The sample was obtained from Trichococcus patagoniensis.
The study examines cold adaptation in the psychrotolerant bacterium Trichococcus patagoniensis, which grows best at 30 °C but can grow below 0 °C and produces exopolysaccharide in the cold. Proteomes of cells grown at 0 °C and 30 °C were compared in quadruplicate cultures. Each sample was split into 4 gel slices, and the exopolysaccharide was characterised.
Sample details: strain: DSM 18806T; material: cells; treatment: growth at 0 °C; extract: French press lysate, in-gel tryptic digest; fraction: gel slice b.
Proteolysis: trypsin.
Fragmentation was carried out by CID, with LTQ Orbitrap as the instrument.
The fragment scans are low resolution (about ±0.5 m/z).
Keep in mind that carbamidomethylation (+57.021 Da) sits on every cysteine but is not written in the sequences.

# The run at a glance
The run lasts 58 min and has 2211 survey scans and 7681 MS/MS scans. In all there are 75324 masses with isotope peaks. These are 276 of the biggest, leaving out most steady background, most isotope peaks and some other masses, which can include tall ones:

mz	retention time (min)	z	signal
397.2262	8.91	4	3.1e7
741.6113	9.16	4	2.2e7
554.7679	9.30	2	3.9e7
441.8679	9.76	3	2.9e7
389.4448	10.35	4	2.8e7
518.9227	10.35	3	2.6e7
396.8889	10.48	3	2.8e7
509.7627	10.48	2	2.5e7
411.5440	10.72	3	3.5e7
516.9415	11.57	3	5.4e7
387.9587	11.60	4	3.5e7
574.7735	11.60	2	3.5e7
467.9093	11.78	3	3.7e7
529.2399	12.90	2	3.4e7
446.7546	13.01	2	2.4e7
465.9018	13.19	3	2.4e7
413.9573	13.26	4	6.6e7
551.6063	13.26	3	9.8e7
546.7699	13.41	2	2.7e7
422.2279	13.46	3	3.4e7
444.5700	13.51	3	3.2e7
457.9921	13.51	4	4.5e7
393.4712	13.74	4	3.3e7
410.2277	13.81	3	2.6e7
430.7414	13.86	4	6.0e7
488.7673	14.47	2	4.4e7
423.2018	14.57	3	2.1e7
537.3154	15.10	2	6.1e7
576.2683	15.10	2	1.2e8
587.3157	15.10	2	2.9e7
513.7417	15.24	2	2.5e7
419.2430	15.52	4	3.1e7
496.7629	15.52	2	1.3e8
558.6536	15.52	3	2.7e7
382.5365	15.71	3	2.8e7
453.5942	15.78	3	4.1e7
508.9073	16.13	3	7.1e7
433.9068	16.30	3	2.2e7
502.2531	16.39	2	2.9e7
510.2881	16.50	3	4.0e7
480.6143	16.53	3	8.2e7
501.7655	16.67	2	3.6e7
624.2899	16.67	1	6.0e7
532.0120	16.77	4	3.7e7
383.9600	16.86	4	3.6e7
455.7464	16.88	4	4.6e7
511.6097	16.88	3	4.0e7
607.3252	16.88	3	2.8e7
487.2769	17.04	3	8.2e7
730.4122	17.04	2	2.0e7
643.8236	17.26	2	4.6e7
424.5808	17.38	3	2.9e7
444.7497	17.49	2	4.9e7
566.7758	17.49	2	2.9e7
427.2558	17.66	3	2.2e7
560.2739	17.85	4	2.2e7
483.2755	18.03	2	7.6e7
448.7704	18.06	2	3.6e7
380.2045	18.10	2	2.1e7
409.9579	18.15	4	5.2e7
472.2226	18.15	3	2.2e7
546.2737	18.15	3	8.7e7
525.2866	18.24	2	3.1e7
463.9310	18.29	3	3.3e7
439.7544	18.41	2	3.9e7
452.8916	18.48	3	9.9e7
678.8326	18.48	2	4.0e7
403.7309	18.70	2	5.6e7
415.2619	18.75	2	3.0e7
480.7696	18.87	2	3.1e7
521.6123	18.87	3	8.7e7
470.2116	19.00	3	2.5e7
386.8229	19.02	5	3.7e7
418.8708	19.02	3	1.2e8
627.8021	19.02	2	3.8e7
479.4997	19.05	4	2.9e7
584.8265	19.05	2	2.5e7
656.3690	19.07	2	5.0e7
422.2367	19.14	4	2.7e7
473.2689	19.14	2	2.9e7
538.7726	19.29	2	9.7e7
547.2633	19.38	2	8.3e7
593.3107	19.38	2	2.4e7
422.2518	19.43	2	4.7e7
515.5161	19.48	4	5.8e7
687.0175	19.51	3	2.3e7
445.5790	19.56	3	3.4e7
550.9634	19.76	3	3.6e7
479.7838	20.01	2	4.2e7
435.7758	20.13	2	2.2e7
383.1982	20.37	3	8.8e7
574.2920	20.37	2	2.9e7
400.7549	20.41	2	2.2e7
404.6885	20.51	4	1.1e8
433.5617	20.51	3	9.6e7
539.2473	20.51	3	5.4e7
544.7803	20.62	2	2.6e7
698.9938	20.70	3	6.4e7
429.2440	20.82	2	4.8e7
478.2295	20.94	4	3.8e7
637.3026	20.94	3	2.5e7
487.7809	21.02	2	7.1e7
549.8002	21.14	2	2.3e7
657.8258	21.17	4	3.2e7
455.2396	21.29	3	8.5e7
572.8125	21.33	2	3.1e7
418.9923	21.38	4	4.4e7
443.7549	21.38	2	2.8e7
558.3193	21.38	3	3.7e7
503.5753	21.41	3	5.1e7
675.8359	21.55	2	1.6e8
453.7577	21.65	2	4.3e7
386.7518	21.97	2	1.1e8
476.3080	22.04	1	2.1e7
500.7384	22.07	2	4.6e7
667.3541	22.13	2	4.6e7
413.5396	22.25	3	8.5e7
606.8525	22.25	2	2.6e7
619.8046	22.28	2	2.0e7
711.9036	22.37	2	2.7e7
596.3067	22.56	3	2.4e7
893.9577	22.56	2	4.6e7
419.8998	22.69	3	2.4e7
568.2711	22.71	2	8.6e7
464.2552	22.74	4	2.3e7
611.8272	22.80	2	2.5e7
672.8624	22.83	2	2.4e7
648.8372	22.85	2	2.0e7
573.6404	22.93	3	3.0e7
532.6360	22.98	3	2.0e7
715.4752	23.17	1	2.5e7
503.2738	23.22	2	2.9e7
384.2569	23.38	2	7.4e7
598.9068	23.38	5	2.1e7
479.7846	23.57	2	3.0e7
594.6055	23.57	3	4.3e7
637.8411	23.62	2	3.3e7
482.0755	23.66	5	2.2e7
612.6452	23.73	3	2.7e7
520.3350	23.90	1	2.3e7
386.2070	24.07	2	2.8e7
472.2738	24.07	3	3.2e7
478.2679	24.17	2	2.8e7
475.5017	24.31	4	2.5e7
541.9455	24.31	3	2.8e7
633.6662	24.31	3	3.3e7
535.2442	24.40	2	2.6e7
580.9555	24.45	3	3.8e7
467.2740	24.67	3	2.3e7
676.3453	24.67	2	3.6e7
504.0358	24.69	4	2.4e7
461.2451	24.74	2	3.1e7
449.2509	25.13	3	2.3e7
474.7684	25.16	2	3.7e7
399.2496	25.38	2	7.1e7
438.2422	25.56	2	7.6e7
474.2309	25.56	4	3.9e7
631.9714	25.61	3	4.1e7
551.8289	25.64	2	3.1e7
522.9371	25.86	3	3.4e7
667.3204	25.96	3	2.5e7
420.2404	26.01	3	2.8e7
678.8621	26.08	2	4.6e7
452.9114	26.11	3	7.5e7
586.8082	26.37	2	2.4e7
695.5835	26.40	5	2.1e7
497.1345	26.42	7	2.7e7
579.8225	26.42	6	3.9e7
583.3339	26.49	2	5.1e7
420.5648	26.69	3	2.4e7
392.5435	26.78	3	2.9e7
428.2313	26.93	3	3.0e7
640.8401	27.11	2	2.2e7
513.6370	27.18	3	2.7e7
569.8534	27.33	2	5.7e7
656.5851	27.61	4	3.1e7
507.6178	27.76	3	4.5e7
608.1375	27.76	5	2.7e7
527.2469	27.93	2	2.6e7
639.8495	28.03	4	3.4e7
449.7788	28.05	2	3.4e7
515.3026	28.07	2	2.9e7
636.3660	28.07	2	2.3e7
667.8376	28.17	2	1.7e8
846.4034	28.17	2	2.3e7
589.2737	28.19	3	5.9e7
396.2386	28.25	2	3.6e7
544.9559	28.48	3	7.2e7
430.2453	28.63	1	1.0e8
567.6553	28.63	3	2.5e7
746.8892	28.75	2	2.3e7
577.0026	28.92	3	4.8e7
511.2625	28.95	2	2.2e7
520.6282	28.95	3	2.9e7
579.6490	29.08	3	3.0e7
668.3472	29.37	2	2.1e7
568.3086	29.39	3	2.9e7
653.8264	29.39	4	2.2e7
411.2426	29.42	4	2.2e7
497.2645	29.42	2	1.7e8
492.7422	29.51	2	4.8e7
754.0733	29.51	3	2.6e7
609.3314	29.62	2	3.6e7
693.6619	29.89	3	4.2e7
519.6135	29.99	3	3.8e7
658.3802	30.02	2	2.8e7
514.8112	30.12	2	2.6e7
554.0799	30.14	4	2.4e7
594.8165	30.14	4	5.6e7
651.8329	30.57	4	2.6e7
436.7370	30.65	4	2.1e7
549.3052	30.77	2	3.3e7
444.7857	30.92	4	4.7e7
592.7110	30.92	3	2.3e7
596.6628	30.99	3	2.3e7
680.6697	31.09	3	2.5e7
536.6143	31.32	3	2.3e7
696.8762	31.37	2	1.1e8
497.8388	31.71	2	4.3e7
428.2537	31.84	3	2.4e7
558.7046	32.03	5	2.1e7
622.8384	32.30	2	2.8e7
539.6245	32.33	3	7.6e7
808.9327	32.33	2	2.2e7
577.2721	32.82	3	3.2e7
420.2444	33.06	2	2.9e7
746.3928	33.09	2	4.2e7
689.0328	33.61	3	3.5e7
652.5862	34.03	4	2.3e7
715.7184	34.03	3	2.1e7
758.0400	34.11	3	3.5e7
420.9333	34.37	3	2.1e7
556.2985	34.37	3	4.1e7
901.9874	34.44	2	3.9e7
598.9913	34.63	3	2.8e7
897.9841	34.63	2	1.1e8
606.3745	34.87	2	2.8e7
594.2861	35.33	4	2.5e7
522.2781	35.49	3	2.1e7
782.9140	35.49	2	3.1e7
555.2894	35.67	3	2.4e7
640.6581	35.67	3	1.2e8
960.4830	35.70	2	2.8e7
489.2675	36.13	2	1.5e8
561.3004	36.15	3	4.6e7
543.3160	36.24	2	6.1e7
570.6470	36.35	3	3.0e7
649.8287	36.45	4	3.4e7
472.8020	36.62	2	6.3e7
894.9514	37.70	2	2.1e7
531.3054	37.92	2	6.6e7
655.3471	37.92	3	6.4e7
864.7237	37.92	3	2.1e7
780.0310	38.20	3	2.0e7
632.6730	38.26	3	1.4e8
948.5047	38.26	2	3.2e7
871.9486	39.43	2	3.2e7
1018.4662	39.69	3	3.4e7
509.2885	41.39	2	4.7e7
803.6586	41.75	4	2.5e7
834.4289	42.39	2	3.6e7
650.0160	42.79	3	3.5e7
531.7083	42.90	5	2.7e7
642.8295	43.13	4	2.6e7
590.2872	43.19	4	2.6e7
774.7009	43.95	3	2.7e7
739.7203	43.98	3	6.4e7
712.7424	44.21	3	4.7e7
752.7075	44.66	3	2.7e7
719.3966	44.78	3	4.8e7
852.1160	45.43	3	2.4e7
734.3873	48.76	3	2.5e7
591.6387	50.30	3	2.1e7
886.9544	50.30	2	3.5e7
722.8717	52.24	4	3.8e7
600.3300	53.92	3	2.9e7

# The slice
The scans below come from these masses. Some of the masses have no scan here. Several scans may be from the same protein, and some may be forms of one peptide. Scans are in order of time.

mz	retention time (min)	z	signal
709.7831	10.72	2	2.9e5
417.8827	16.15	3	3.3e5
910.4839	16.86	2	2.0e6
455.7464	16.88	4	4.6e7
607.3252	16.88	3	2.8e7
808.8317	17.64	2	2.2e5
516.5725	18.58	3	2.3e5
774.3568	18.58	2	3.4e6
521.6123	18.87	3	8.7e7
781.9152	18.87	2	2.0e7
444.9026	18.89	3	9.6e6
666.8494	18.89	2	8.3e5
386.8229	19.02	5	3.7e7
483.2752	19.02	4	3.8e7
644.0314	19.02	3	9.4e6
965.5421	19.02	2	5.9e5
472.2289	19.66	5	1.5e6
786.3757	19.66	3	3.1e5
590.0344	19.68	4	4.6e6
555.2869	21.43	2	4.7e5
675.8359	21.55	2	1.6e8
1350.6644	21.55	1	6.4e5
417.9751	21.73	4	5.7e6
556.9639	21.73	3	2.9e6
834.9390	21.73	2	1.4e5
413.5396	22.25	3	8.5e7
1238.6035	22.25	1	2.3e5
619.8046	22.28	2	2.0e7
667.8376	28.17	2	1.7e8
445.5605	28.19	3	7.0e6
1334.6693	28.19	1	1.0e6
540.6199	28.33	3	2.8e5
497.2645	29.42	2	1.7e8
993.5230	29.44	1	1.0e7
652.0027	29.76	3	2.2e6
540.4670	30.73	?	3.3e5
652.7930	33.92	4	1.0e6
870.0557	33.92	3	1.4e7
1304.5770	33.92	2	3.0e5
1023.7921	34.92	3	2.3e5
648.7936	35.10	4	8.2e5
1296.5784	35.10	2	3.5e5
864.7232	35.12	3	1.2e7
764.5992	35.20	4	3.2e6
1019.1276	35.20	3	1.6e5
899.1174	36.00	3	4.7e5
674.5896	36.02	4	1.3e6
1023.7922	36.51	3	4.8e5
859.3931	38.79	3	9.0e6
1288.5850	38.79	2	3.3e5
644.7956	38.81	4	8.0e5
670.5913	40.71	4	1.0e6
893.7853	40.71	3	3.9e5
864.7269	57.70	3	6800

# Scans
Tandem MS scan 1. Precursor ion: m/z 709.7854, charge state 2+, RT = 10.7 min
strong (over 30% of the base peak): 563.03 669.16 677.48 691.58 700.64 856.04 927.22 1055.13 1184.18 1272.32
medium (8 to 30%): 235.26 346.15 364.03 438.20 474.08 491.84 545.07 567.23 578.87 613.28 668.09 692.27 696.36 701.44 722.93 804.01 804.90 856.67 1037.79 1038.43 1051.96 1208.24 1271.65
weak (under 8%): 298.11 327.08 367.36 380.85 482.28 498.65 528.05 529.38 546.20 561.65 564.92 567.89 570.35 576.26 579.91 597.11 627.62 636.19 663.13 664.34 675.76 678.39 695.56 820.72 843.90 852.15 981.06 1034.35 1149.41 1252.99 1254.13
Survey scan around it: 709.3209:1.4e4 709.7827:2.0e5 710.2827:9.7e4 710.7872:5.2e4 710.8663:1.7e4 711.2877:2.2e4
Sequences that fit:
#1 M[Oxidation]SEQACEEAGYK 99%
Source protein: Formate acetyltransferase (C8U37_10827, A0A2T5IKY9)
Fragment ions:
346.15: b3-H2O
364.03: b3
438.20: y4
474.08: b4-H2O
491.84: b4
528.05: y9^2+
545.07: b5-H2O
563.03: b5
567.23: y5
636.19: y11^2+
696.36: y6
700.64: parent-H2O^2+
722.93: b6
852.15: b7
856.04: y7
927.22: y8
981.06: b8
1034.35: b9-H2O
1055.13: y9
1184.18: y10
1272.32: b11

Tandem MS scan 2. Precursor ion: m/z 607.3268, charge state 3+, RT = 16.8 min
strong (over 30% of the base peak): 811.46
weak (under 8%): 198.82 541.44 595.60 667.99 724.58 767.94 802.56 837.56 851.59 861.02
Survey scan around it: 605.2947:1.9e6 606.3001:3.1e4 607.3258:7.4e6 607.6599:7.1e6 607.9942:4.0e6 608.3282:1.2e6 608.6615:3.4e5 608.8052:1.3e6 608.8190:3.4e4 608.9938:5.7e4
Sequences that fit:
#1 VVSSITSHSAGYLNKEK 99%
Source protein: Formate acetyltransferase (C8U37_10827, A0A2T5IKY9)
Fragment ions:
541.44: y15^3+
595.60: b12^2+
667.99: y12^2+
724.58: y13^2+
767.94: y14^2+
802.56: y15-H2O^2+
811.46: b8 or y15^2+
851.59: y7
861.02: y16^2+

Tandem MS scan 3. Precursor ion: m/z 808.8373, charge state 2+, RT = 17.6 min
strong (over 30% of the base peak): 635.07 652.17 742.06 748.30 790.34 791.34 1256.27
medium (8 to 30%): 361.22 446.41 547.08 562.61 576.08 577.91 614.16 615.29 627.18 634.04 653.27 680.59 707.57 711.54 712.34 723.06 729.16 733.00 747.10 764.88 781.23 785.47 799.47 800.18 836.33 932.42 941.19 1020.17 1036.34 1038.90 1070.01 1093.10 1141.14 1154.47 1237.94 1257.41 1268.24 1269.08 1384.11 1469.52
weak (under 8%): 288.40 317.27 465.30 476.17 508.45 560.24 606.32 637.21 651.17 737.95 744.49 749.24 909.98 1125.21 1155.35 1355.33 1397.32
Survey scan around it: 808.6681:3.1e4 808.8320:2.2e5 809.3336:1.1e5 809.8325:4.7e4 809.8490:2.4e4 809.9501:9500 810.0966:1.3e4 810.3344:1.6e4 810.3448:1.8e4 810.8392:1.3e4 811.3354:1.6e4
Sequences that fit:
#1 MSEQACEEAGYKVD 99%
Source protein: Formate acetyltransferase (C8U37_10827, A0A2T5IKY9)
Fragment ions:
361.22: y3
476.17: b4
547.08: b5
635.07: y11^2+
652.17: y6
653.27: y6 iso1
742.06: b13^2+
781.23: y7
799.47: parent-H2O^2+
836.33: b7
1036.34: b9
1093.10: b10
1141.14: y10
1256.27: b11
1257.41: b11 iso1

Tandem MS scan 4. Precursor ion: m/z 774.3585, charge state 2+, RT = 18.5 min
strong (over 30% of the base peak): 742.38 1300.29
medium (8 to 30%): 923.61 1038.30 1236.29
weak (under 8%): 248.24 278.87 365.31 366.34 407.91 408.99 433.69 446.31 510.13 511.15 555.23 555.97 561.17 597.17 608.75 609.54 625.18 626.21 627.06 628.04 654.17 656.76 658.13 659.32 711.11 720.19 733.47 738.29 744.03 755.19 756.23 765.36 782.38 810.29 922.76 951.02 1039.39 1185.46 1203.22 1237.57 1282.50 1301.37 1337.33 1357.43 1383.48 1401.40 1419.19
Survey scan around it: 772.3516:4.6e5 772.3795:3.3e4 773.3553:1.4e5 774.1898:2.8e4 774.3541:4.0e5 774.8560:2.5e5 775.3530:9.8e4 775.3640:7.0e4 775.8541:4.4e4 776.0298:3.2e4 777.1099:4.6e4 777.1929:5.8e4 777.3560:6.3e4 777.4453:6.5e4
Sequences that fit:
#1 [Gln->pyro-Glu]-QEREAGGVLDM[Oxidation]DTK 99%
Source protein: Formate acetyltransferase (C8U37_10827, A0A2T5IKY9)
Fragment ions:
248.24: y2
510.13: y4
511.15: y4 iso1
597.17: b5
654.17: b6
738.29: y6
765.36: parent-H2O^2+
810.29: b8
923.61: b9
1038.30: b10
1039.39: b10 iso1
1300.29: b12
1301.37: b12 iso1
1401.40: b13

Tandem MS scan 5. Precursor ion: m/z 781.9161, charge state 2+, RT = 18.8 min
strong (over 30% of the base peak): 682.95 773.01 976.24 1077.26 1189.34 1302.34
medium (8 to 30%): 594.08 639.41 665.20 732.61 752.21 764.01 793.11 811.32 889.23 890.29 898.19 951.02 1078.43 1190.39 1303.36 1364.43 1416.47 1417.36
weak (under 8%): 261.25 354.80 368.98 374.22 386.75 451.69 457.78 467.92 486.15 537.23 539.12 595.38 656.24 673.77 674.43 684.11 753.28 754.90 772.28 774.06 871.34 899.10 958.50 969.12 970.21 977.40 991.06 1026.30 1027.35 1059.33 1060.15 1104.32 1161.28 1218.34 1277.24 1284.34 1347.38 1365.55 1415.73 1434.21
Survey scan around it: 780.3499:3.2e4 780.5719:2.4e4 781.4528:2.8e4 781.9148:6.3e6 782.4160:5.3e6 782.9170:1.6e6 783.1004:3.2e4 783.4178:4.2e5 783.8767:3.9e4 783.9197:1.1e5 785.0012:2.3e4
Relative to scan 2, the neutral mass is about 257.14 Da lighter. Moved by the same mass, divided by the ion's charge: that scan's y7 to 594.08 (y5 here), y12^2+ to 539.12 (y10^2+ here), y14^2+ to 639.41 (y12^2+ here), y16^2+ to 732.61 (y14^2+ here).
Sequences that fit:
#1 VVSSITSHSAGYLNK 99%
Source protein: Formate acetyltransferase (C8U37_10827, A0A2T5IKY9)
Fragment ions:
486.15: b5
539.12: y10^2+
594.08: y5
639.41: y12^2+
656.24: b7-H2O
665.20: y6
682.95: y13^2+
732.61: y14^2+
752.21: y7
753.28: y7 iso1
773.01: parent-H2O^2+
793.11: b8-H2O
811.32: b8
871.34: y8-H2O
889.23: y8
890.29: y8 iso1
898.19: b9
899.10: b9 iso1
969.12: b10
970.21: b10 iso1
976.24: y9
977.40: y9 iso1
1026.30: b11
1027.35: b11 iso1
1059.33: y10-H2O
1060.15: y10-H2O iso1
1077.26: y10
1078.43: y10 iso1
1189.34: b12
1190.39: y11
1284.34: b13-H2O
1302.34: b13
1303.36: b13 iso1
1347.38: y13-NH3
1364.43: y13
1365.55: y13 iso1
1416.47: b14
1417.36: b14 iso1

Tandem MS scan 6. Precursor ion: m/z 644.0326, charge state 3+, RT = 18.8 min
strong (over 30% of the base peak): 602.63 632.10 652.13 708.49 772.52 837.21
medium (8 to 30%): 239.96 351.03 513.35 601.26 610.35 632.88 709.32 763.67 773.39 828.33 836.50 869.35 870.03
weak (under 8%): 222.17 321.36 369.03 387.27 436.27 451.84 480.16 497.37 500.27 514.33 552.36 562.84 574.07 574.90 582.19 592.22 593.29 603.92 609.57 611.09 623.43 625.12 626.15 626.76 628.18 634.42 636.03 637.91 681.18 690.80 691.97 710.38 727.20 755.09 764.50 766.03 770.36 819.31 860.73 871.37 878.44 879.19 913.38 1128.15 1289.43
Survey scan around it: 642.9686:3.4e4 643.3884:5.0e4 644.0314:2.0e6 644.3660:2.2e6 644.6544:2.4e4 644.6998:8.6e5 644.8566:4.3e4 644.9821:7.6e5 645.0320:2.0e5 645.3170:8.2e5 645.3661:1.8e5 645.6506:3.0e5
Sequences that fit:
#1 EKEQIVGFQTEKPLKR 99%
Source protein: Formate acetyltransferase (C8U37_10827, A0A2T5IKY9)
Fragment ions:
239.96: b2-H2O
321.36: y5^2+
387.27: b3
500.27: y8^2+
513.35: y4
514.33: y4 iso1
574.07: y9^2+
601.26: y15^3+
602.63: y10^2+
610.35: b5-H2O
623.43: y5-H2O
628.18: b5
652.13: y11^2+
708.49: y12^2+
763.67: y13-H2O^2+
770.36: y6
772.52: y13^2+
828.33: y14-H2O^2+ or y14-NH3^2+
837.21: y14^2+
869.35: b15-H2O^2+
878.44: b15^2+

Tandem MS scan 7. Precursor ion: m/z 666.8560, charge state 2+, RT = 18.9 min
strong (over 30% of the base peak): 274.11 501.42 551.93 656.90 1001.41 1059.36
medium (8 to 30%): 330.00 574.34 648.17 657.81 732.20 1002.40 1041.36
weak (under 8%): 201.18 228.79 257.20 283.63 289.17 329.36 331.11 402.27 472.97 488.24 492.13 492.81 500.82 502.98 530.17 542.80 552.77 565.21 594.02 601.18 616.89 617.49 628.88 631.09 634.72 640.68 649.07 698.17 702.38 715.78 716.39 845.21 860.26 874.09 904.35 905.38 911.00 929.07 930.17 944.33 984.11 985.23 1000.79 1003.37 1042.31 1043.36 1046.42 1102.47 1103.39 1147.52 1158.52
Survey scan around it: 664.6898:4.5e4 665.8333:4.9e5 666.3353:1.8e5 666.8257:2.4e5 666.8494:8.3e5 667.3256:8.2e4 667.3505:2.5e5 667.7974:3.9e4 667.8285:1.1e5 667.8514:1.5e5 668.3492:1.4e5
Sequences that fit:
#1 GKTWKDEVDVR 99%
Source protein: Formate acetyltransferase (C8U37_10827, A0A2T5IKY9)
Fragment ions:
274.11: y2
530.17: b9^2+
565.21: y9-H2O^2+
574.34: y9^2+
601.18: b5
732.20: y6
845.21: b7
860.26: y7
944.33: b8
1041.36: b9-H2O
1046.42: y8
1059.36: b9
1147.52: y9
1158.52: b10

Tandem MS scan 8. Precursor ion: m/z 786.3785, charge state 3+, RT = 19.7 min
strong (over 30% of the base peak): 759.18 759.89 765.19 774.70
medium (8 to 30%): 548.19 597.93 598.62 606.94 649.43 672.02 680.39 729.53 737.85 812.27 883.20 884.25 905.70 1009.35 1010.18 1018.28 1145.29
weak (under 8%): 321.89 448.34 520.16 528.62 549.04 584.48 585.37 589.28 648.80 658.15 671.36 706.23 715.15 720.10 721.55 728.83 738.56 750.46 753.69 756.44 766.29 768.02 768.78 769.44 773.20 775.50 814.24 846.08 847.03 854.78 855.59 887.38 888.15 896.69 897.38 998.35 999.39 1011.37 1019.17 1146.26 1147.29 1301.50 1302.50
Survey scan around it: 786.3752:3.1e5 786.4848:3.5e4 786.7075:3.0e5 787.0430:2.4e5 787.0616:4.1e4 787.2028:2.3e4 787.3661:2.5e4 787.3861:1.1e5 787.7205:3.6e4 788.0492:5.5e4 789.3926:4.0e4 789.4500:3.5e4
Sequences that fit:
#1 QYRKTHNQGVFDAYTPEM[Oxidation]R 99%
Source protein: Formate acetyltransferase (C8U37_10827, A0A2T5IKY9)
Fragment ions:
548.19: y4
549.04: y4 iso1
597.93: b10-H2O^2+
606.94: b10^2+
649.43: y5
680.39: b11^2+
737.85: b12^2+
812.27: y6
814.24: b6
854.78: b14^2+
883.20: y7
884.25: y7 iso1
905.70: b15^2+
998.35: y8
999.39: y8 iso1
1009.35: b17-H2O^2+
1018.28: b17^2+
1145.29: y9
1146.26: y9 iso1
1301.50: y11
1302.50: y11 iso1

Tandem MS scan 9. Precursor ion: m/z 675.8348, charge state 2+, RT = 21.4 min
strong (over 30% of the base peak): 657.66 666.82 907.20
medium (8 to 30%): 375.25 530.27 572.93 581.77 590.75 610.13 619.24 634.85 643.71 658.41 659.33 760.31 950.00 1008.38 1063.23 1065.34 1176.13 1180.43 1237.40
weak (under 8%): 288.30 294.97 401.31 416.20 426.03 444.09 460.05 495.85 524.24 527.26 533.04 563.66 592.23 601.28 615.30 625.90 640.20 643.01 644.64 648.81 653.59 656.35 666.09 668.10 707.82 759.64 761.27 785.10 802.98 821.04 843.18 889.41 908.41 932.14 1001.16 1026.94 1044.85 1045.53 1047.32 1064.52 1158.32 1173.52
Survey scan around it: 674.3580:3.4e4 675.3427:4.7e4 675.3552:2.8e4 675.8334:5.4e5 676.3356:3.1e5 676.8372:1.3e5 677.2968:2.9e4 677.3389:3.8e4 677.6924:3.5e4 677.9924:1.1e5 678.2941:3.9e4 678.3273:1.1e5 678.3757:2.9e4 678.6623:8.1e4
Sequences that fit:
#1 IGDGTM[Oxidation]TEEIIR 99%
Source protein: Formate acetyltransferase (C8U37_10827, A0A2T5IKY9)
Fragment ions:
401.31: y3
416.20: a5
426.03: b5-H2O
444.09: b5
530.27: y4
572.93: b6-H2O
581.77: y10-H2O^2+
590.75: y10^2+
610.13: y11-H2O^2+
619.24: y11^2+
666.82: parent-H2O^2+
760.31: y6
761.27: y6 iso1
821.04: b8
889.41: y7-H2O
907.20: y7
932.14: b9-H2O
950.00: b9
1008.38: y8
1047.32: y9-H2O
1063.23: b10
1065.34: y9
1158.32: b11-H2O
1180.43: y10
1237.40: y11

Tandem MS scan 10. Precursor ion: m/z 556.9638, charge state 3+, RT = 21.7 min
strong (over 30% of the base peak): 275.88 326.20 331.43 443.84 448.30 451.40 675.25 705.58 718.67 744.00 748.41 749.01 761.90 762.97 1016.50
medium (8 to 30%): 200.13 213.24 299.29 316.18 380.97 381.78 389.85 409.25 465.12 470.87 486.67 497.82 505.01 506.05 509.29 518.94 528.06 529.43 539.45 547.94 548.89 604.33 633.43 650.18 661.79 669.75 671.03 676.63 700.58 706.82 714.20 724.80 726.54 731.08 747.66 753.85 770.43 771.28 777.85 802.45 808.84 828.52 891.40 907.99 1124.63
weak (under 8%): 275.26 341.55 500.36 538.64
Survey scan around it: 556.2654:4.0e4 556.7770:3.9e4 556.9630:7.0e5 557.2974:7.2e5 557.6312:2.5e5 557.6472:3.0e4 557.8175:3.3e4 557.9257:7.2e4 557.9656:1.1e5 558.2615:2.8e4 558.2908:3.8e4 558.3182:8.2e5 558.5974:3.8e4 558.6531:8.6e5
Sequences that fit:
#1 LREEFSEQYRALK 99%
Source protein: Formate acetyltransferase (C8U37_10827, A0A2T5IKY9)
Fragment ions:
200.13: b3^2+
381.78: b6^2+
389.85: y6^2+
497.82: y8^2+
528.06: b4
650.18: y5
669.75: b10^2+
675.25: b5
700.58: y11^2+
705.58: b11^2+
761.90: b12^2+
891.40: b7

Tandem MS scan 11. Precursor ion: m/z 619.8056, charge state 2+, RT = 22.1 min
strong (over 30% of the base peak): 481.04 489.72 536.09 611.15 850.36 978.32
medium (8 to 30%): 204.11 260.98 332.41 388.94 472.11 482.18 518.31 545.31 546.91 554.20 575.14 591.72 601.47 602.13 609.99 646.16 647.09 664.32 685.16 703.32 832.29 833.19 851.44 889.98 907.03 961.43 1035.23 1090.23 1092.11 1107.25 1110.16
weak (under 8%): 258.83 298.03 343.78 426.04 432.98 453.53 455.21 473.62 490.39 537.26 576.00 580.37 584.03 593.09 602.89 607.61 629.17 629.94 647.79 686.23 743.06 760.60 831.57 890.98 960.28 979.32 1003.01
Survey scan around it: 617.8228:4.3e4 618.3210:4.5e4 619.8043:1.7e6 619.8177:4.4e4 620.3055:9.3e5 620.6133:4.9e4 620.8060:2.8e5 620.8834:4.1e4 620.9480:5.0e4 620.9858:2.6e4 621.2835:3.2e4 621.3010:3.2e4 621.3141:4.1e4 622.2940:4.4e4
Sequences that fit:
#1 MEQWQGFKGK 99%
Source protein: Formate acetyltransferase (C8U37_10827, A0A2T5IKY9)
Fragment ions:
204.11: y2
260.98: b2
388.94: b3
489.72: y8^2+
536.09: y5
537.26: y5 iso1
546.91: a4 or b9^2+
554.20: y9^2+
575.14: b4
576.00: b4 iso1
647.09: y6-NH3
664.32: y6
685.16: b5-H2O
686.23: b5-H2O iso1
703.32: b5
743.06: b6-NH3
833.19: y7-NH3
850.36: y7
851.44: y7 iso1
907.03: b7
960.28: y8-H2O
978.32: y8
979.32: y8 iso1
1035.23: b8
1092.11: b9
1107.25: y9

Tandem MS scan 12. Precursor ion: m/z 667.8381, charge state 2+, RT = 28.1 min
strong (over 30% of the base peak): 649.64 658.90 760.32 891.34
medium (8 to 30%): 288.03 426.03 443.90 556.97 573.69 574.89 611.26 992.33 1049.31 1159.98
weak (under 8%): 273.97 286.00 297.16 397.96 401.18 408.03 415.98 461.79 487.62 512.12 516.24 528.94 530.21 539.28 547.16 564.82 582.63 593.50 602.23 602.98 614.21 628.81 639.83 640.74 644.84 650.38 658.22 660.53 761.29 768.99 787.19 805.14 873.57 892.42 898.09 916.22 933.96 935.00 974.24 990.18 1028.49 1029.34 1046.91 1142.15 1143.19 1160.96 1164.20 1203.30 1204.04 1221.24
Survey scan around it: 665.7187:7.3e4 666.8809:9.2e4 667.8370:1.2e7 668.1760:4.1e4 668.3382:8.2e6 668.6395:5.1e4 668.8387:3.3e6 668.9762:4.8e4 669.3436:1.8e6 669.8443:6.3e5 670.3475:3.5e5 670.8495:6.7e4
Compared with scan 9, this peptide measures about 15.99 Da lighter. The peaks in common include scan 9's b5, y3, y4 and y6. Shifted by that mass, divided by the ion's charge: scan 9's b8 to 805.14, y7 to 891.34, y8 to 992.33, y9 to 1049.31, y10^2+ to 582.63.
Sequences that fit:
#1 IGDGTMTEEIIR 99%
Source protein: Formate acetyltransferase (C8U37_10827, A0A2T5IKY9)
Fragment ions:
286.00: b3
288.03: y2
401.18: y3
415.98: a5
426.03: b5-H2O
443.90: b5
530.21: y4
556.97: b6-H2O
573.69: y10-H2O^2+
582.63: y10^2+
611.26: y11^2+
658.22: b7-H2O
658.90: parent-H2O^2+
760.32: y6
761.29: y6 iso1
787.19: b8-H2O
805.14: b8
891.34: y7
892.42: y7 iso1
916.22: b9-H2O
992.33: y8
1029.34: b10-H2O
1049.31: y9
1203.30: y11-H2O
1221.24: y11

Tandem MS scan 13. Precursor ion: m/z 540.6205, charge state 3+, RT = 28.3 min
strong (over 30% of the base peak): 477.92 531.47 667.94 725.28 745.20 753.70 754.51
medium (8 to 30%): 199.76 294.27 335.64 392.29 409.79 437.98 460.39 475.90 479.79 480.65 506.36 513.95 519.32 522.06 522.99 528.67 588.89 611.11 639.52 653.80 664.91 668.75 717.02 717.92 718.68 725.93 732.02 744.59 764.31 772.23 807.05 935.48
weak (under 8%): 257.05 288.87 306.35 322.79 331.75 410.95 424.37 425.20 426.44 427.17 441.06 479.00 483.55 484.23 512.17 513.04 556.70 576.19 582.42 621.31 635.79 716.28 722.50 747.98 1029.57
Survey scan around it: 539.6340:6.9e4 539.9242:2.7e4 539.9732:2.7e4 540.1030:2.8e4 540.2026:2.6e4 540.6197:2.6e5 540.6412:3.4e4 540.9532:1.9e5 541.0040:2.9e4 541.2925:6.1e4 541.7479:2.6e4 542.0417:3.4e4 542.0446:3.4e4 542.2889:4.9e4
Against scan 9, the neutral mass is about 269.18 Da heavier. Shifted by that mass, divided by the ion's charge: that scan's y6 to 1029.57 (y8 here), y10^2+ to 725.28 (y12^2+ here), y11^2+ to 753.70 (y13^2+ here).
Sequences that fit:
#1 IGDGTM[Oxidation]TEEIIRLR 95%
Source protein: Formate acetyltransferase (C8U37_10827, A0A2T5IKY9)
Fragment ions:
475.90: b9^2+
506.36: y8-H2O^2+
588.89: y9^2+ or b11^2+
639.52: y10^2+
667.94: y11^2+
725.28: y12^2+
753.70: y13^2+
1029.57: y8

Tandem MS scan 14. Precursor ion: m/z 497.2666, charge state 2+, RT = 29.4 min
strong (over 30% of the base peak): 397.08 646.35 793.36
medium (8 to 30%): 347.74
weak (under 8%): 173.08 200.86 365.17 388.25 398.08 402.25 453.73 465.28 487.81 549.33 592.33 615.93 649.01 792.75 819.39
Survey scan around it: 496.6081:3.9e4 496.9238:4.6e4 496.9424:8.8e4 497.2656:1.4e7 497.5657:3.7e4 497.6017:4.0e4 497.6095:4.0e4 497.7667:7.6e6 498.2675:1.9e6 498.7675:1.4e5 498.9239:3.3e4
Sequences that fit:
#1 SLM[Oxidation]PFGGIR 99%
Source protein: Formate acetyltransferase (C8U37_10827, A0A2T5IKY9)
Fragment ions:
173.08: a2
397.08: y7^2+
402.25: y4
549.33: y5
592.33: b5
646.35: y6
793.36: y7
819.39: b8

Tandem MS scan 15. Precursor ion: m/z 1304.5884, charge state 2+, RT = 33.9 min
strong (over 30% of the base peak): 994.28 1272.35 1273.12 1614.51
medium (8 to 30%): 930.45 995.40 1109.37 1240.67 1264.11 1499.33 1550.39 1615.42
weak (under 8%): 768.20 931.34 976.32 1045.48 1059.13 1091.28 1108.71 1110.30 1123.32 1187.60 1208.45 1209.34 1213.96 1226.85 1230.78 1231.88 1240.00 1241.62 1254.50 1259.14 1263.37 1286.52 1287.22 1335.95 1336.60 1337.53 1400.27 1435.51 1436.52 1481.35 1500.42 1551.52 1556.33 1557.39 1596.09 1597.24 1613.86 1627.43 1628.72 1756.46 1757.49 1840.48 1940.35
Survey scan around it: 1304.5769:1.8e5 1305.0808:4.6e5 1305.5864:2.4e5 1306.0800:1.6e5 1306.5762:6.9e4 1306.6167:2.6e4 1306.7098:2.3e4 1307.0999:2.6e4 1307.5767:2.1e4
Sequences that fit:
#1 M[Oxidation]SEQACEEAGYKVDPEVSM[Oxidation]IFR 99%
Source protein: Formate acetyltransferase (C8U37_10827, A0A2T5IKY9)
Fragment ions:
768.20: y6
994.28: y8
995.40: y8 iso1
1109.37: y9
1110.30: y9 iso1
1123.32: y19^2+
1208.45: y10
1209.34: y10 iso1
1254.50: b11-H2O
1272.35: b11
1336.60: y11
1337.53: y11 iso1
1499.33: b13
1500.42: b13 iso1
1614.51: b14
1615.42: b14 iso1

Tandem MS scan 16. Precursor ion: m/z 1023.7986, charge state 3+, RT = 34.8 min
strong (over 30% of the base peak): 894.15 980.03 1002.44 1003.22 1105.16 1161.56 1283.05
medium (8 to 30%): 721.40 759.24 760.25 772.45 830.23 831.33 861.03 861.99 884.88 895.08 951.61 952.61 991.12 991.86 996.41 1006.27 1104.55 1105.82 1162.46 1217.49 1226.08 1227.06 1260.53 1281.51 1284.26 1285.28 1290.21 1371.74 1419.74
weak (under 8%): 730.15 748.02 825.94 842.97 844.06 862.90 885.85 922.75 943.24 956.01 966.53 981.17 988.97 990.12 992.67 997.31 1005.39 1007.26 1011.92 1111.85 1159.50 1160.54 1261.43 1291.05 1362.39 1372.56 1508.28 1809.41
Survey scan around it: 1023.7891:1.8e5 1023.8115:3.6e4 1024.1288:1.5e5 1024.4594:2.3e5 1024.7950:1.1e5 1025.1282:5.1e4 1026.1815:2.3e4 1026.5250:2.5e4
Sequences that fit:
#1 TPEYQELYSGDPQW[Oxidation]VTESIAGM[Oxidation]AHDGR 70%
Source protein: Formate acetyltransferase (C8U37_10827, A0A2T5IKY9), if the peptide is right
Fragment ions:
730.15: b6-H2O
748.02: b6
759.24: y7
760.25: y7 iso1
772.45: y14-H2O^2+
830.23: y8
831.33: y8 iso1
884.88: y16-H2O^2+
894.15: y16^2+
943.24: y9
951.61: y17^2+
956.01: b16^2+
980.03: y18^2+
990.12: y26^3+
996.41: a8
1006.27: b8-H2O
1105.16: y20^2+
1159.50: y11
1161.56: y21^2+
1226.08: y22^2+
1260.53: y12
1261.43: y12 iso1
1290.21: y23^2+
1371.74: y24^2+
1419.74: b25^2+

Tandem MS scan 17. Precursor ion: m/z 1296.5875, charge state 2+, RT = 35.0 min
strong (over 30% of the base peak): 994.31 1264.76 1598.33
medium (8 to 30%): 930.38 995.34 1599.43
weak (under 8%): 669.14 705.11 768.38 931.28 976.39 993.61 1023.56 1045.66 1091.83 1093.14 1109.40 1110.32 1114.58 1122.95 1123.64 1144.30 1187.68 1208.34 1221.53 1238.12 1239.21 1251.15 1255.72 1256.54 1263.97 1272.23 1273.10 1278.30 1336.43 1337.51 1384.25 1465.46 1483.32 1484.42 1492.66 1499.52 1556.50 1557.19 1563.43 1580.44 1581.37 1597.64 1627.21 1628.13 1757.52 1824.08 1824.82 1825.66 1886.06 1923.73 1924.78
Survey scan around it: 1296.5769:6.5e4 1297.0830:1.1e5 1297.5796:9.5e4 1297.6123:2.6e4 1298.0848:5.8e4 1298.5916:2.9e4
Against scan 15, the neutral mass is about 16.00 Da lighter. Recurring here: scan 15's y8, y9, y10 and y11. Shifted by that mass: that scan's b13 to 1483.32, b14 to 1598.33.
Sequences that fit:
#1 MSEQACEEAGYKVDPEVSM[Oxidation]IFR 99%
Source protein: Formate acetyltransferase (C8U37_10827, A0A2T5IKY9)
Fragment ions:
994.31: y8
995.34: y8 iso1
1109.40: y9
1110.32: y9 iso1
1208.34: y10
1336.43: y11
1337.51: y11 iso1
1483.32: b13
1484.42: b13 iso1
1556.50: y13
1580.44: b14-H2O
1598.33: b14
1599.43: b14 iso1
1923.73: b17
1924.78: b17 iso1

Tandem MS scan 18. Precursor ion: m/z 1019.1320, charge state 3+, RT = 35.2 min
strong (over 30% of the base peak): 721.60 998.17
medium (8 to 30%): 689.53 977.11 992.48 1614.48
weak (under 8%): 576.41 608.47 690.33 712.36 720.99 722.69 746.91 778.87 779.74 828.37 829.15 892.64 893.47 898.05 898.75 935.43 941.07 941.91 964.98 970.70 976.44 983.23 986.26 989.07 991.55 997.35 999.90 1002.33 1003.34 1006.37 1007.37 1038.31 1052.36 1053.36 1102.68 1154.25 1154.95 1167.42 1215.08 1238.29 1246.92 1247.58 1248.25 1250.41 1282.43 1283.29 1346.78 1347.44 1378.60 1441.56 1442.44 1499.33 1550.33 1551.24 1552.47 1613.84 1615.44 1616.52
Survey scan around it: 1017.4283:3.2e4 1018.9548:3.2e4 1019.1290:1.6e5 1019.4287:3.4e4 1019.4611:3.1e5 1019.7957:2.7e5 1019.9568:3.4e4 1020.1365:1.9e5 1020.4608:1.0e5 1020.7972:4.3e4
Sequences that fit:
#1 M[Oxidation]SEQACEEAGYKVDPEVSM[Oxidation]IFRQYR 99%
Source protein: Formate acetyltransferase (C8U37_10827, A0A2T5IKY9)
Fragment ions:
721.60: y11^2+
778.87: y12^2+
828.37: y13^2+
970.70: b17^2+
1038.31: y17^2+
1102.68: y18^2+
1346.78: y22^2+
1614.48: b14
1615.44: b14 iso1

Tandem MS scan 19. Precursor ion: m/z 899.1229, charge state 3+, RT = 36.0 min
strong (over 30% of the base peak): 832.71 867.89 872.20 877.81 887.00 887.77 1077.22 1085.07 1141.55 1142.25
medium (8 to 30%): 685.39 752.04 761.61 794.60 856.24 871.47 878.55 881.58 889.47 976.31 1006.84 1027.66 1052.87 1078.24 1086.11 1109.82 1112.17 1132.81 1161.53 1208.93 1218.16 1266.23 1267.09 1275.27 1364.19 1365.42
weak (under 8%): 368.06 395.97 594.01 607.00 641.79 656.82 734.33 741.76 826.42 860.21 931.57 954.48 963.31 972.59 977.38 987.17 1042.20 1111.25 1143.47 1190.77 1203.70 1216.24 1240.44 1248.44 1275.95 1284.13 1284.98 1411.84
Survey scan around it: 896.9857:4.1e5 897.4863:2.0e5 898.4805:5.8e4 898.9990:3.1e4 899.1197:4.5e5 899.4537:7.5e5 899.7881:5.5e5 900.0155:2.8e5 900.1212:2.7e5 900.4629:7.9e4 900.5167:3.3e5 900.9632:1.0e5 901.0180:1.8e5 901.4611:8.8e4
Against scan 5, this peptide measures about 1132.53 Da heavier. The peaks in common include scan 5's y5, y7, y8, y9 and y10.
Sequences that fit:
#1 EAGGVLDM[Oxidation]DTKVVSSITSHSAGYLNK 99%
Source protein: Formate acetyltransferase (C8U37_10827, A0A2T5IKY9)
Fragment ions:
395.97: b5-H2O
594.01: y5
685.39: y19^3+
734.33: y7-H2O
752.04: y7
761.61: y21^3+
794.60: y22^3+
832.71: y24^3+
856.24: y25^3+
860.21: b17^2+
872.20: y8-NH3
889.47: y8
963.31: b19-H2O^2+
972.59: b19^2+
976.31: y9
977.38: y9 iso1
987.17: b10-H2O
1006.84: b20-H2O^2+
1027.66: y19^2+
1077.22: y10
1078.24: y10 iso1
1085.07: y20^2+
1141.55: y21^2+
1161.53: b23^2+
1208.93: b24-H2O^2+
1218.16: b24^2+
1275.27: b25^2+ or y25-NH3^2+

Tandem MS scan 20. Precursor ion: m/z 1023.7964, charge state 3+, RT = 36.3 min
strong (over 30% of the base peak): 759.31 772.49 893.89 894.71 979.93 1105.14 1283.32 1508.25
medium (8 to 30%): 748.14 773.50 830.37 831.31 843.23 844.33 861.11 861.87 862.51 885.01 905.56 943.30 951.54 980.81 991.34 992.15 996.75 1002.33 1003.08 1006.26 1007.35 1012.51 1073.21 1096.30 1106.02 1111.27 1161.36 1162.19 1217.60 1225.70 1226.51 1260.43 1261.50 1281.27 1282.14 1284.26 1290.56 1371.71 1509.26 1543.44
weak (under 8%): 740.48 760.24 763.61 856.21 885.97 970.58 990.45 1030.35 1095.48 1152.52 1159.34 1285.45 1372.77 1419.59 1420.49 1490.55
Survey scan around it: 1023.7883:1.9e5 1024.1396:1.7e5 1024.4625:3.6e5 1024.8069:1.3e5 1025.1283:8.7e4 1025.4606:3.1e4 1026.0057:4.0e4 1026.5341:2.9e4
Sequences that fit:
#1 TPEYQELYSGDPQW[Oxidation]VTESIAGM[Oxidation]AHDGR 65%
Source protein: Formate acetyltransferase (C8U37_10827, A0A2T5IKY9), if the peptide is right
Fragment ions:
748.14: b6
759.31: y7
760.24: y7 iso1
830.37: y8
831.31: y8 iso1
843.23: b7-H2O
861.11: b7
893.89: y16^2+
905.56: b15^2+
943.30: y9
951.54: y17^2+
979.93: y18^2+
1006.26: b8-H2O
1007.35: b8-H2O iso1
1030.35: y10
1105.14: y20^2+
1111.27: b9
1152.52: y21-H2O^2+
1159.34: y11
1161.36: y21^2+
1260.43: y12
1261.50: y12 iso1
1283.32: b11
1284.26: b11 iso1
1371.71: y24^2+
1419.59: b25^2+
1490.55: b13-H2O

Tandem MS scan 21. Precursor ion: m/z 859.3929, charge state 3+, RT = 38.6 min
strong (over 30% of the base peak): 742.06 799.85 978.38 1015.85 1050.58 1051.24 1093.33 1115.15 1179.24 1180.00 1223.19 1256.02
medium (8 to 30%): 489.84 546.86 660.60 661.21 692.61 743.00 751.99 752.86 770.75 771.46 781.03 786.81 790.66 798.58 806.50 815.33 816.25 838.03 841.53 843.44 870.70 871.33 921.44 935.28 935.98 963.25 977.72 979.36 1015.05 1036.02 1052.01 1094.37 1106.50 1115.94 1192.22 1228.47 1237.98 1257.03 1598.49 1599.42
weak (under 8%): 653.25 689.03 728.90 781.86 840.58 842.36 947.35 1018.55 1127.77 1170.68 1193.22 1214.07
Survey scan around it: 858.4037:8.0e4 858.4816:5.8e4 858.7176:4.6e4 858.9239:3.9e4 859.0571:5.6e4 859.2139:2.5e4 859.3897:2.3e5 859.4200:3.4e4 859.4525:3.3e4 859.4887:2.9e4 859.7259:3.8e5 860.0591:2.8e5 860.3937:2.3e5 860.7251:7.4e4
Compared with scan 17, this peptide measures about 16.00 Da lighter. Shared peaks include that scan's b14. Moved by the same mass: that scan's y8 to 978.38, y9 to 1093.33.
Sequences that fit:
#1 MSEQACEEAGYKVDPEVSMIFR 99%
Source protein: Formate acetyltransferase (C8U37_10827, A0A2T5IKY9)
Fragment ions:
489.84: y8^2+
653.25: y5
661.21: y11^2+
689.03: b6-H2O
692.61: b12^2+
742.06: b13^2+ or y12^2+
751.99: y6
770.75: y13^2+
786.81: y20^3+
790.66: b14-H2O^2+
799.85: b14^2+
806.50: y14^2+
870.70: y15^2+
935.28: y16^2+
978.38: y8
979.36: y8 iso1
1015.85: y17^2+
1036.02: b9
1051.24: y18^2+
1093.33: y9
1094.37: y9 iso1
1115.15: y19^2+
1127.77: b20^2+
1179.24: y20^2+
1192.22: y10 or b21-H2O^2+
1214.07: y21-H2O^2+
1223.19: y21^2+
1598.49: b14
1599.42: b14 iso1

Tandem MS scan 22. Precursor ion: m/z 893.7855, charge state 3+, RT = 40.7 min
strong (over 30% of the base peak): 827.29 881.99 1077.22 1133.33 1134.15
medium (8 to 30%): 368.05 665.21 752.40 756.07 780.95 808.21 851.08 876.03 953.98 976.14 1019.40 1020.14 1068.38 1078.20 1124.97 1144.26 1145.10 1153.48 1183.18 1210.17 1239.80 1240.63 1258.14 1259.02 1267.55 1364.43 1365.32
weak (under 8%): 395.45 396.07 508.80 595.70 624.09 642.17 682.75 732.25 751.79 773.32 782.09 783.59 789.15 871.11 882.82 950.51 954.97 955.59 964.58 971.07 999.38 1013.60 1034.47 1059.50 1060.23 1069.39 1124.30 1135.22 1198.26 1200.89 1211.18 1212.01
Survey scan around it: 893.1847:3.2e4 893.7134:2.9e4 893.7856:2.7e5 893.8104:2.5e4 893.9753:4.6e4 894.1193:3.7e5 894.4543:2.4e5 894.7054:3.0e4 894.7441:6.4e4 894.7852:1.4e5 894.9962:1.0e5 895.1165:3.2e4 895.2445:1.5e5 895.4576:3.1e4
Compared with scan 19, this peptide measures about 16.01 Da lighter. The peaks in common include that scan's y7 and y9. Moved by the same mass, divided by the ion's charge: that scan's b19^2+ to 964.58, b23^2+ to 1153.48, b24^2+ to 1210.17, y19^2+ to 1019.40, y21^2+ to 1133.33.
Sequences that fit:
#1 EAGGVLDMDTKVVSSITSHSAGYLNK 99%
Source protein: Formate acetyltransferase (C8U37_10827, A0A2T5IKY9)
Fragment ions:
396.07: b5-H2O
595.70: y11^2+
624.09: b7-H2O
642.17: b7
665.21: y6
682.75: y13^2+
732.25: y14^2+
752.40: y7
808.21: y23^3+
827.29: y24^3+
953.98: y18^2+
964.58: b19^2+
976.14: y9
1019.40: y19^2+
1034.47: b21-H2O^2+
1060.23: y10-NH3
1077.22: y10 or y20^2+
1133.33: y21^2+
1153.48: b23^2+
1183.18: y22^2+
1210.17: b24^2+
1240.63: y24^2+
1258.14: b25-H2O^2+
1364.43: y13
1365.32: y13 iso1

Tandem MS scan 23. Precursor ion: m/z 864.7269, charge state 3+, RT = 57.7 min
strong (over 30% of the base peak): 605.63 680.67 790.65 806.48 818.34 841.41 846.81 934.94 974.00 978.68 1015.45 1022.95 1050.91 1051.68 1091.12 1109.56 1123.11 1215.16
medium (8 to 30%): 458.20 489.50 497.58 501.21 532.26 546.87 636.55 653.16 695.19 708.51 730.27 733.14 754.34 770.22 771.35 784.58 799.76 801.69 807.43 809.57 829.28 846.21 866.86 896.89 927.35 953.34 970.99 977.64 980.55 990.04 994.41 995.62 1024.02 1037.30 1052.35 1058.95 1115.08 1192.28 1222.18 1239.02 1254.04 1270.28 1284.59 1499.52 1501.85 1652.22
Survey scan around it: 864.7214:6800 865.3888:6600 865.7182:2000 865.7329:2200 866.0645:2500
Relative to scan 15, this peptide measures about 16.00 Da lighter. Shared peaks include scan 15's b13. Moved by the same mass, divided by the ion's charge: that scan's y8 to 978.68, y19^2+ to 1115.08.
Sequences that fit:
#1 M[Oxidation]SEQACEEAGYKVDPEVSMIFR 90%
Source protein: Formate acetyltransferase (C8U37_10827, A0A2T5IKY9)
Fragment ions:
653.16: y5
695.19: a6 or y18-H2O^3+
806.48: y14^2+
953.34: a8
978.68: y8
1015.45: y17^2+
1050.91: y18^2+
1052.35: b9
1109.56: b10
1115.08: y19^2+
1499.52: b13

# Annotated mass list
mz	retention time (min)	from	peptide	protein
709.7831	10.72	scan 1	M[Oxidation]SEQACEEAGYK	Formate acetyltransferase (A0A2T5IKY9)
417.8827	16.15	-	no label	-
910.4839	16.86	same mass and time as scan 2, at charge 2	VVSSITSHSAGYLNKEK	Formate acetyltransferase (A0A2T5IKY9)
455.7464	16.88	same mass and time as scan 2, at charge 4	VVSSITSHSAGYLNKEK	Formate acetyltransferase (A0A2T5IKY9)
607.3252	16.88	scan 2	VVSSITSHSAGYLNKEK	Formate acetyltransferase (A0A2T5IKY9)
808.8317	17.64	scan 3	MSEQACEEAGYKVD	Formate acetyltransferase (A0A2T5IKY9)
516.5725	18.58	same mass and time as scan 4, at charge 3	[Gln->pyro-Glu]-QEREAGGVLDM[Oxidation]DTK	Formate acetyltransferase (A0A2T5IKY9)
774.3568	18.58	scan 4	[Gln->pyro-Glu]-QEREAGGVLDM[Oxidation]DTK	Formate acetyltransferase (A0A2T5IKY9)
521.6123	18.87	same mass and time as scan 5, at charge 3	VVSSITSHSAGYLNK	Formate acetyltransferase (A0A2T5IKY9)
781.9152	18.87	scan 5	VVSSITSHSAGYLNK	Formate acetyltransferase (A0A2T5IKY9)
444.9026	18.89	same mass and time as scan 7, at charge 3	GKTWKDEVDVR	Formate acetyltransferase (A0A2T5IKY9)
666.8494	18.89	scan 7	GKTWKDEVDVR	Formate acetyltransferase (A0A2T5IKY9)
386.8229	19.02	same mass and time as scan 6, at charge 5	EKEQIVGFQTEKPLKR	Formate acetyltransferase (A0A2T5IKY9)
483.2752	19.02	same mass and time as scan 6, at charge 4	EKEQIVGFQTEKPLKR	Formate acetyltransferase (A0A2T5IKY9)
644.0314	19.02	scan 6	EKEQIVGFQTEKPLKR	Formate acetyltransferase (A0A2T5IKY9)
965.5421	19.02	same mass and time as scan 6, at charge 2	EKEQIVGFQTEKPLKR	Formate acetyltransferase (A0A2T5IKY9)
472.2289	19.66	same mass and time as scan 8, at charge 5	QYRKTHNQGVFDAYTPEM[Oxidation]R	Formate acetyltransferase (A0A2T5IKY9)
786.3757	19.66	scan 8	QYRKTHNQGVFDAYTPEM[Oxidation]R	Formate acetyltransferase (A0A2T5IKY9)
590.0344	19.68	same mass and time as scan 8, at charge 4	QYRKTHNQGVFDAYTPEM[Oxidation]R	Formate acetyltransferase (A0A2T5IKY9)
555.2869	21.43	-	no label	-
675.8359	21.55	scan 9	IGDGTM[Oxidation]TEEIIR	Formate acetyltransferase (A0A2T5IKY9)
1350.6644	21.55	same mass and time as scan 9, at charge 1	IGDGTM[Oxidation]TEEIIR	Formate acetyltransferase (A0A2T5IKY9)
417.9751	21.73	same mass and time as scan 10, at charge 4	LREEFSEQYRALK	Formate acetyltransferase (A0A2T5IKY9)
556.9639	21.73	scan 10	LREEFSEQYRALK	Formate acetyltransferase (A0A2T5IKY9)
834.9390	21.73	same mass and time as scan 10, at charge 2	LREEFSEQYRALK	Formate acetyltransferase (A0A2T5IKY9)
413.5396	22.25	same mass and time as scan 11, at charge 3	MEQWQGFKGK	Formate acetyltransferase (A0A2T5IKY9)
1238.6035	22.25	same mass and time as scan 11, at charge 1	MEQWQGFKGK	Formate acetyltransferase (A0A2T5IKY9)
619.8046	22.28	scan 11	MEQWQGFKGK	Formate acetyltransferase (A0A2T5IKY9)
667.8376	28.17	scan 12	IGDGTMTEEIIR	Formate acetyltransferase (A0A2T5IKY9)
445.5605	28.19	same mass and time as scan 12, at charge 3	IGDGTMTEEIIR	Formate acetyltransferase (A0A2T5IKY9)
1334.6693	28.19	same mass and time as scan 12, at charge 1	IGDGTMTEEIIR	Formate acetyltransferase (A0A2T5IKY9)
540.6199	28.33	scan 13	IGDGTM[Oxidation]TEEIIRLR	Formate acetyltransferase (A0A2T5IKY9)
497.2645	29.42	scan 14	SLM[Oxidation]PFGGIR	Formate acetyltransferase (A0A2T5IKY9)
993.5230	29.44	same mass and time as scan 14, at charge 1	SLM[Oxidation]PFGGIR	Formate acetyltransferase (A0A2T5IKY9)
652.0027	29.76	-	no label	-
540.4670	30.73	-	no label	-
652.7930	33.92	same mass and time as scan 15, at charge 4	M[Oxidation]SEQACEEAGYKVDPEVSM[Oxidation]IFR	Formate acetyltransferase (A0A2T5IKY9)
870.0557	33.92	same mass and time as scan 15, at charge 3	M[Oxidation]SEQACEEAGYKVDPEVSM[Oxidation]IFR	Formate acetyltransferase (A0A2T5IKY9)
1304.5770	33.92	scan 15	M[Oxidation]SEQACEEAGYKVDPEVSM[Oxidation]IFR	Formate acetyltransferase (A0A2T5IKY9)
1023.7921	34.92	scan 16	TPEYQELYSGDPQW[Oxidation]VTESIAGM[Oxidation]AHDGR (uncertain)	Formate acetyltransferase (A0A2T5IKY9), if the peptide is right
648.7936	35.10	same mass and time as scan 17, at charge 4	MSEQACEEAGYKVDPEVSM[Oxidation]IFR	Formate acetyltransferase (A0A2T5IKY9)
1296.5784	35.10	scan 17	MSEQACEEAGYKVDPEVSM[Oxidation]IFR	Formate acetyltransferase (A0A2T5IKY9)
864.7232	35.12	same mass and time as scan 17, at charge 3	MSEQACEEAGYKVDPEVSM[Oxidation]IFR	Formate acetyltransferase (A0A2T5IKY9)
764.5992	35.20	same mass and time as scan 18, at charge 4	M[Oxidation]SEQACEEAGYKVDPEVSM[Oxidation]IFRQYR	Formate acetyltransferase (A0A2T5IKY9)
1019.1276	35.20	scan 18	M[Oxidation]SEQACEEAGYKVDPEVSM[Oxidation]IFRQYR	Formate acetyltransferase (A0A2T5IKY9)
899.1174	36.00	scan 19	EAGGVLDM[Oxidation]DTKVVSSITSHSAGYLNK	Formate acetyltransferase (A0A2T5IKY9)
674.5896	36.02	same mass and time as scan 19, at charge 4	EAGGVLDM[Oxidation]DTKVVSSITSHSAGYLNK	Formate acetyltransferase (A0A2T5IKY9)
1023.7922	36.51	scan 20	TPEYQELYSGDPQW[Oxidation]VTESIAGM[Oxidation]AHDGR (uncertain)	Formate acetyltransferase (A0A2T5IKY9), if the peptide is right
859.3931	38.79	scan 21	MSEQACEEAGYKVDPEVSMIFR	Formate acetyltransferase (A0A2T5IKY9)
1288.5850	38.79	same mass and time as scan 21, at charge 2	MSEQACEEAGYKVDPEVSMIFR	Formate acetyltransferase (A0A2T5IKY9)
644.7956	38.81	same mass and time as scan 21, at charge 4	MSEQACEEAGYKVDPEVSMIFR	Formate acetyltransferase (A0A2T5IKY9)
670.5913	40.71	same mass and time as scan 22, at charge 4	EAGGVLDMDTKVVSSITSHSAGYLNK	Formate acetyltransferase (A0A2T5IKY9)
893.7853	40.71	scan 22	EAGGVLDMDTKVVSSITSHSAGYLNK	Formate acetyltransferase (A0A2T5IKY9)
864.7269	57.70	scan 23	M[Oxidation]SEQACEEAGYKVDPEVSMIFR	Formate acetyltransferase (A0A2T5IKY9)

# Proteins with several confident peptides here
- Scans 1, 2, 3, 4, 5, 6, 7, 8, 9, 10, 11, 12, 13, 14, 15, 17, 18, 19, 21, 22 and 23: 16 peptides of Formate acetyltransferase (C8U37_10827, A0A2T5IKY9). These scans cover residues 1-19, 56-150 and 196-220 of its 742 residues. Scans 16 and 20 may belong here too.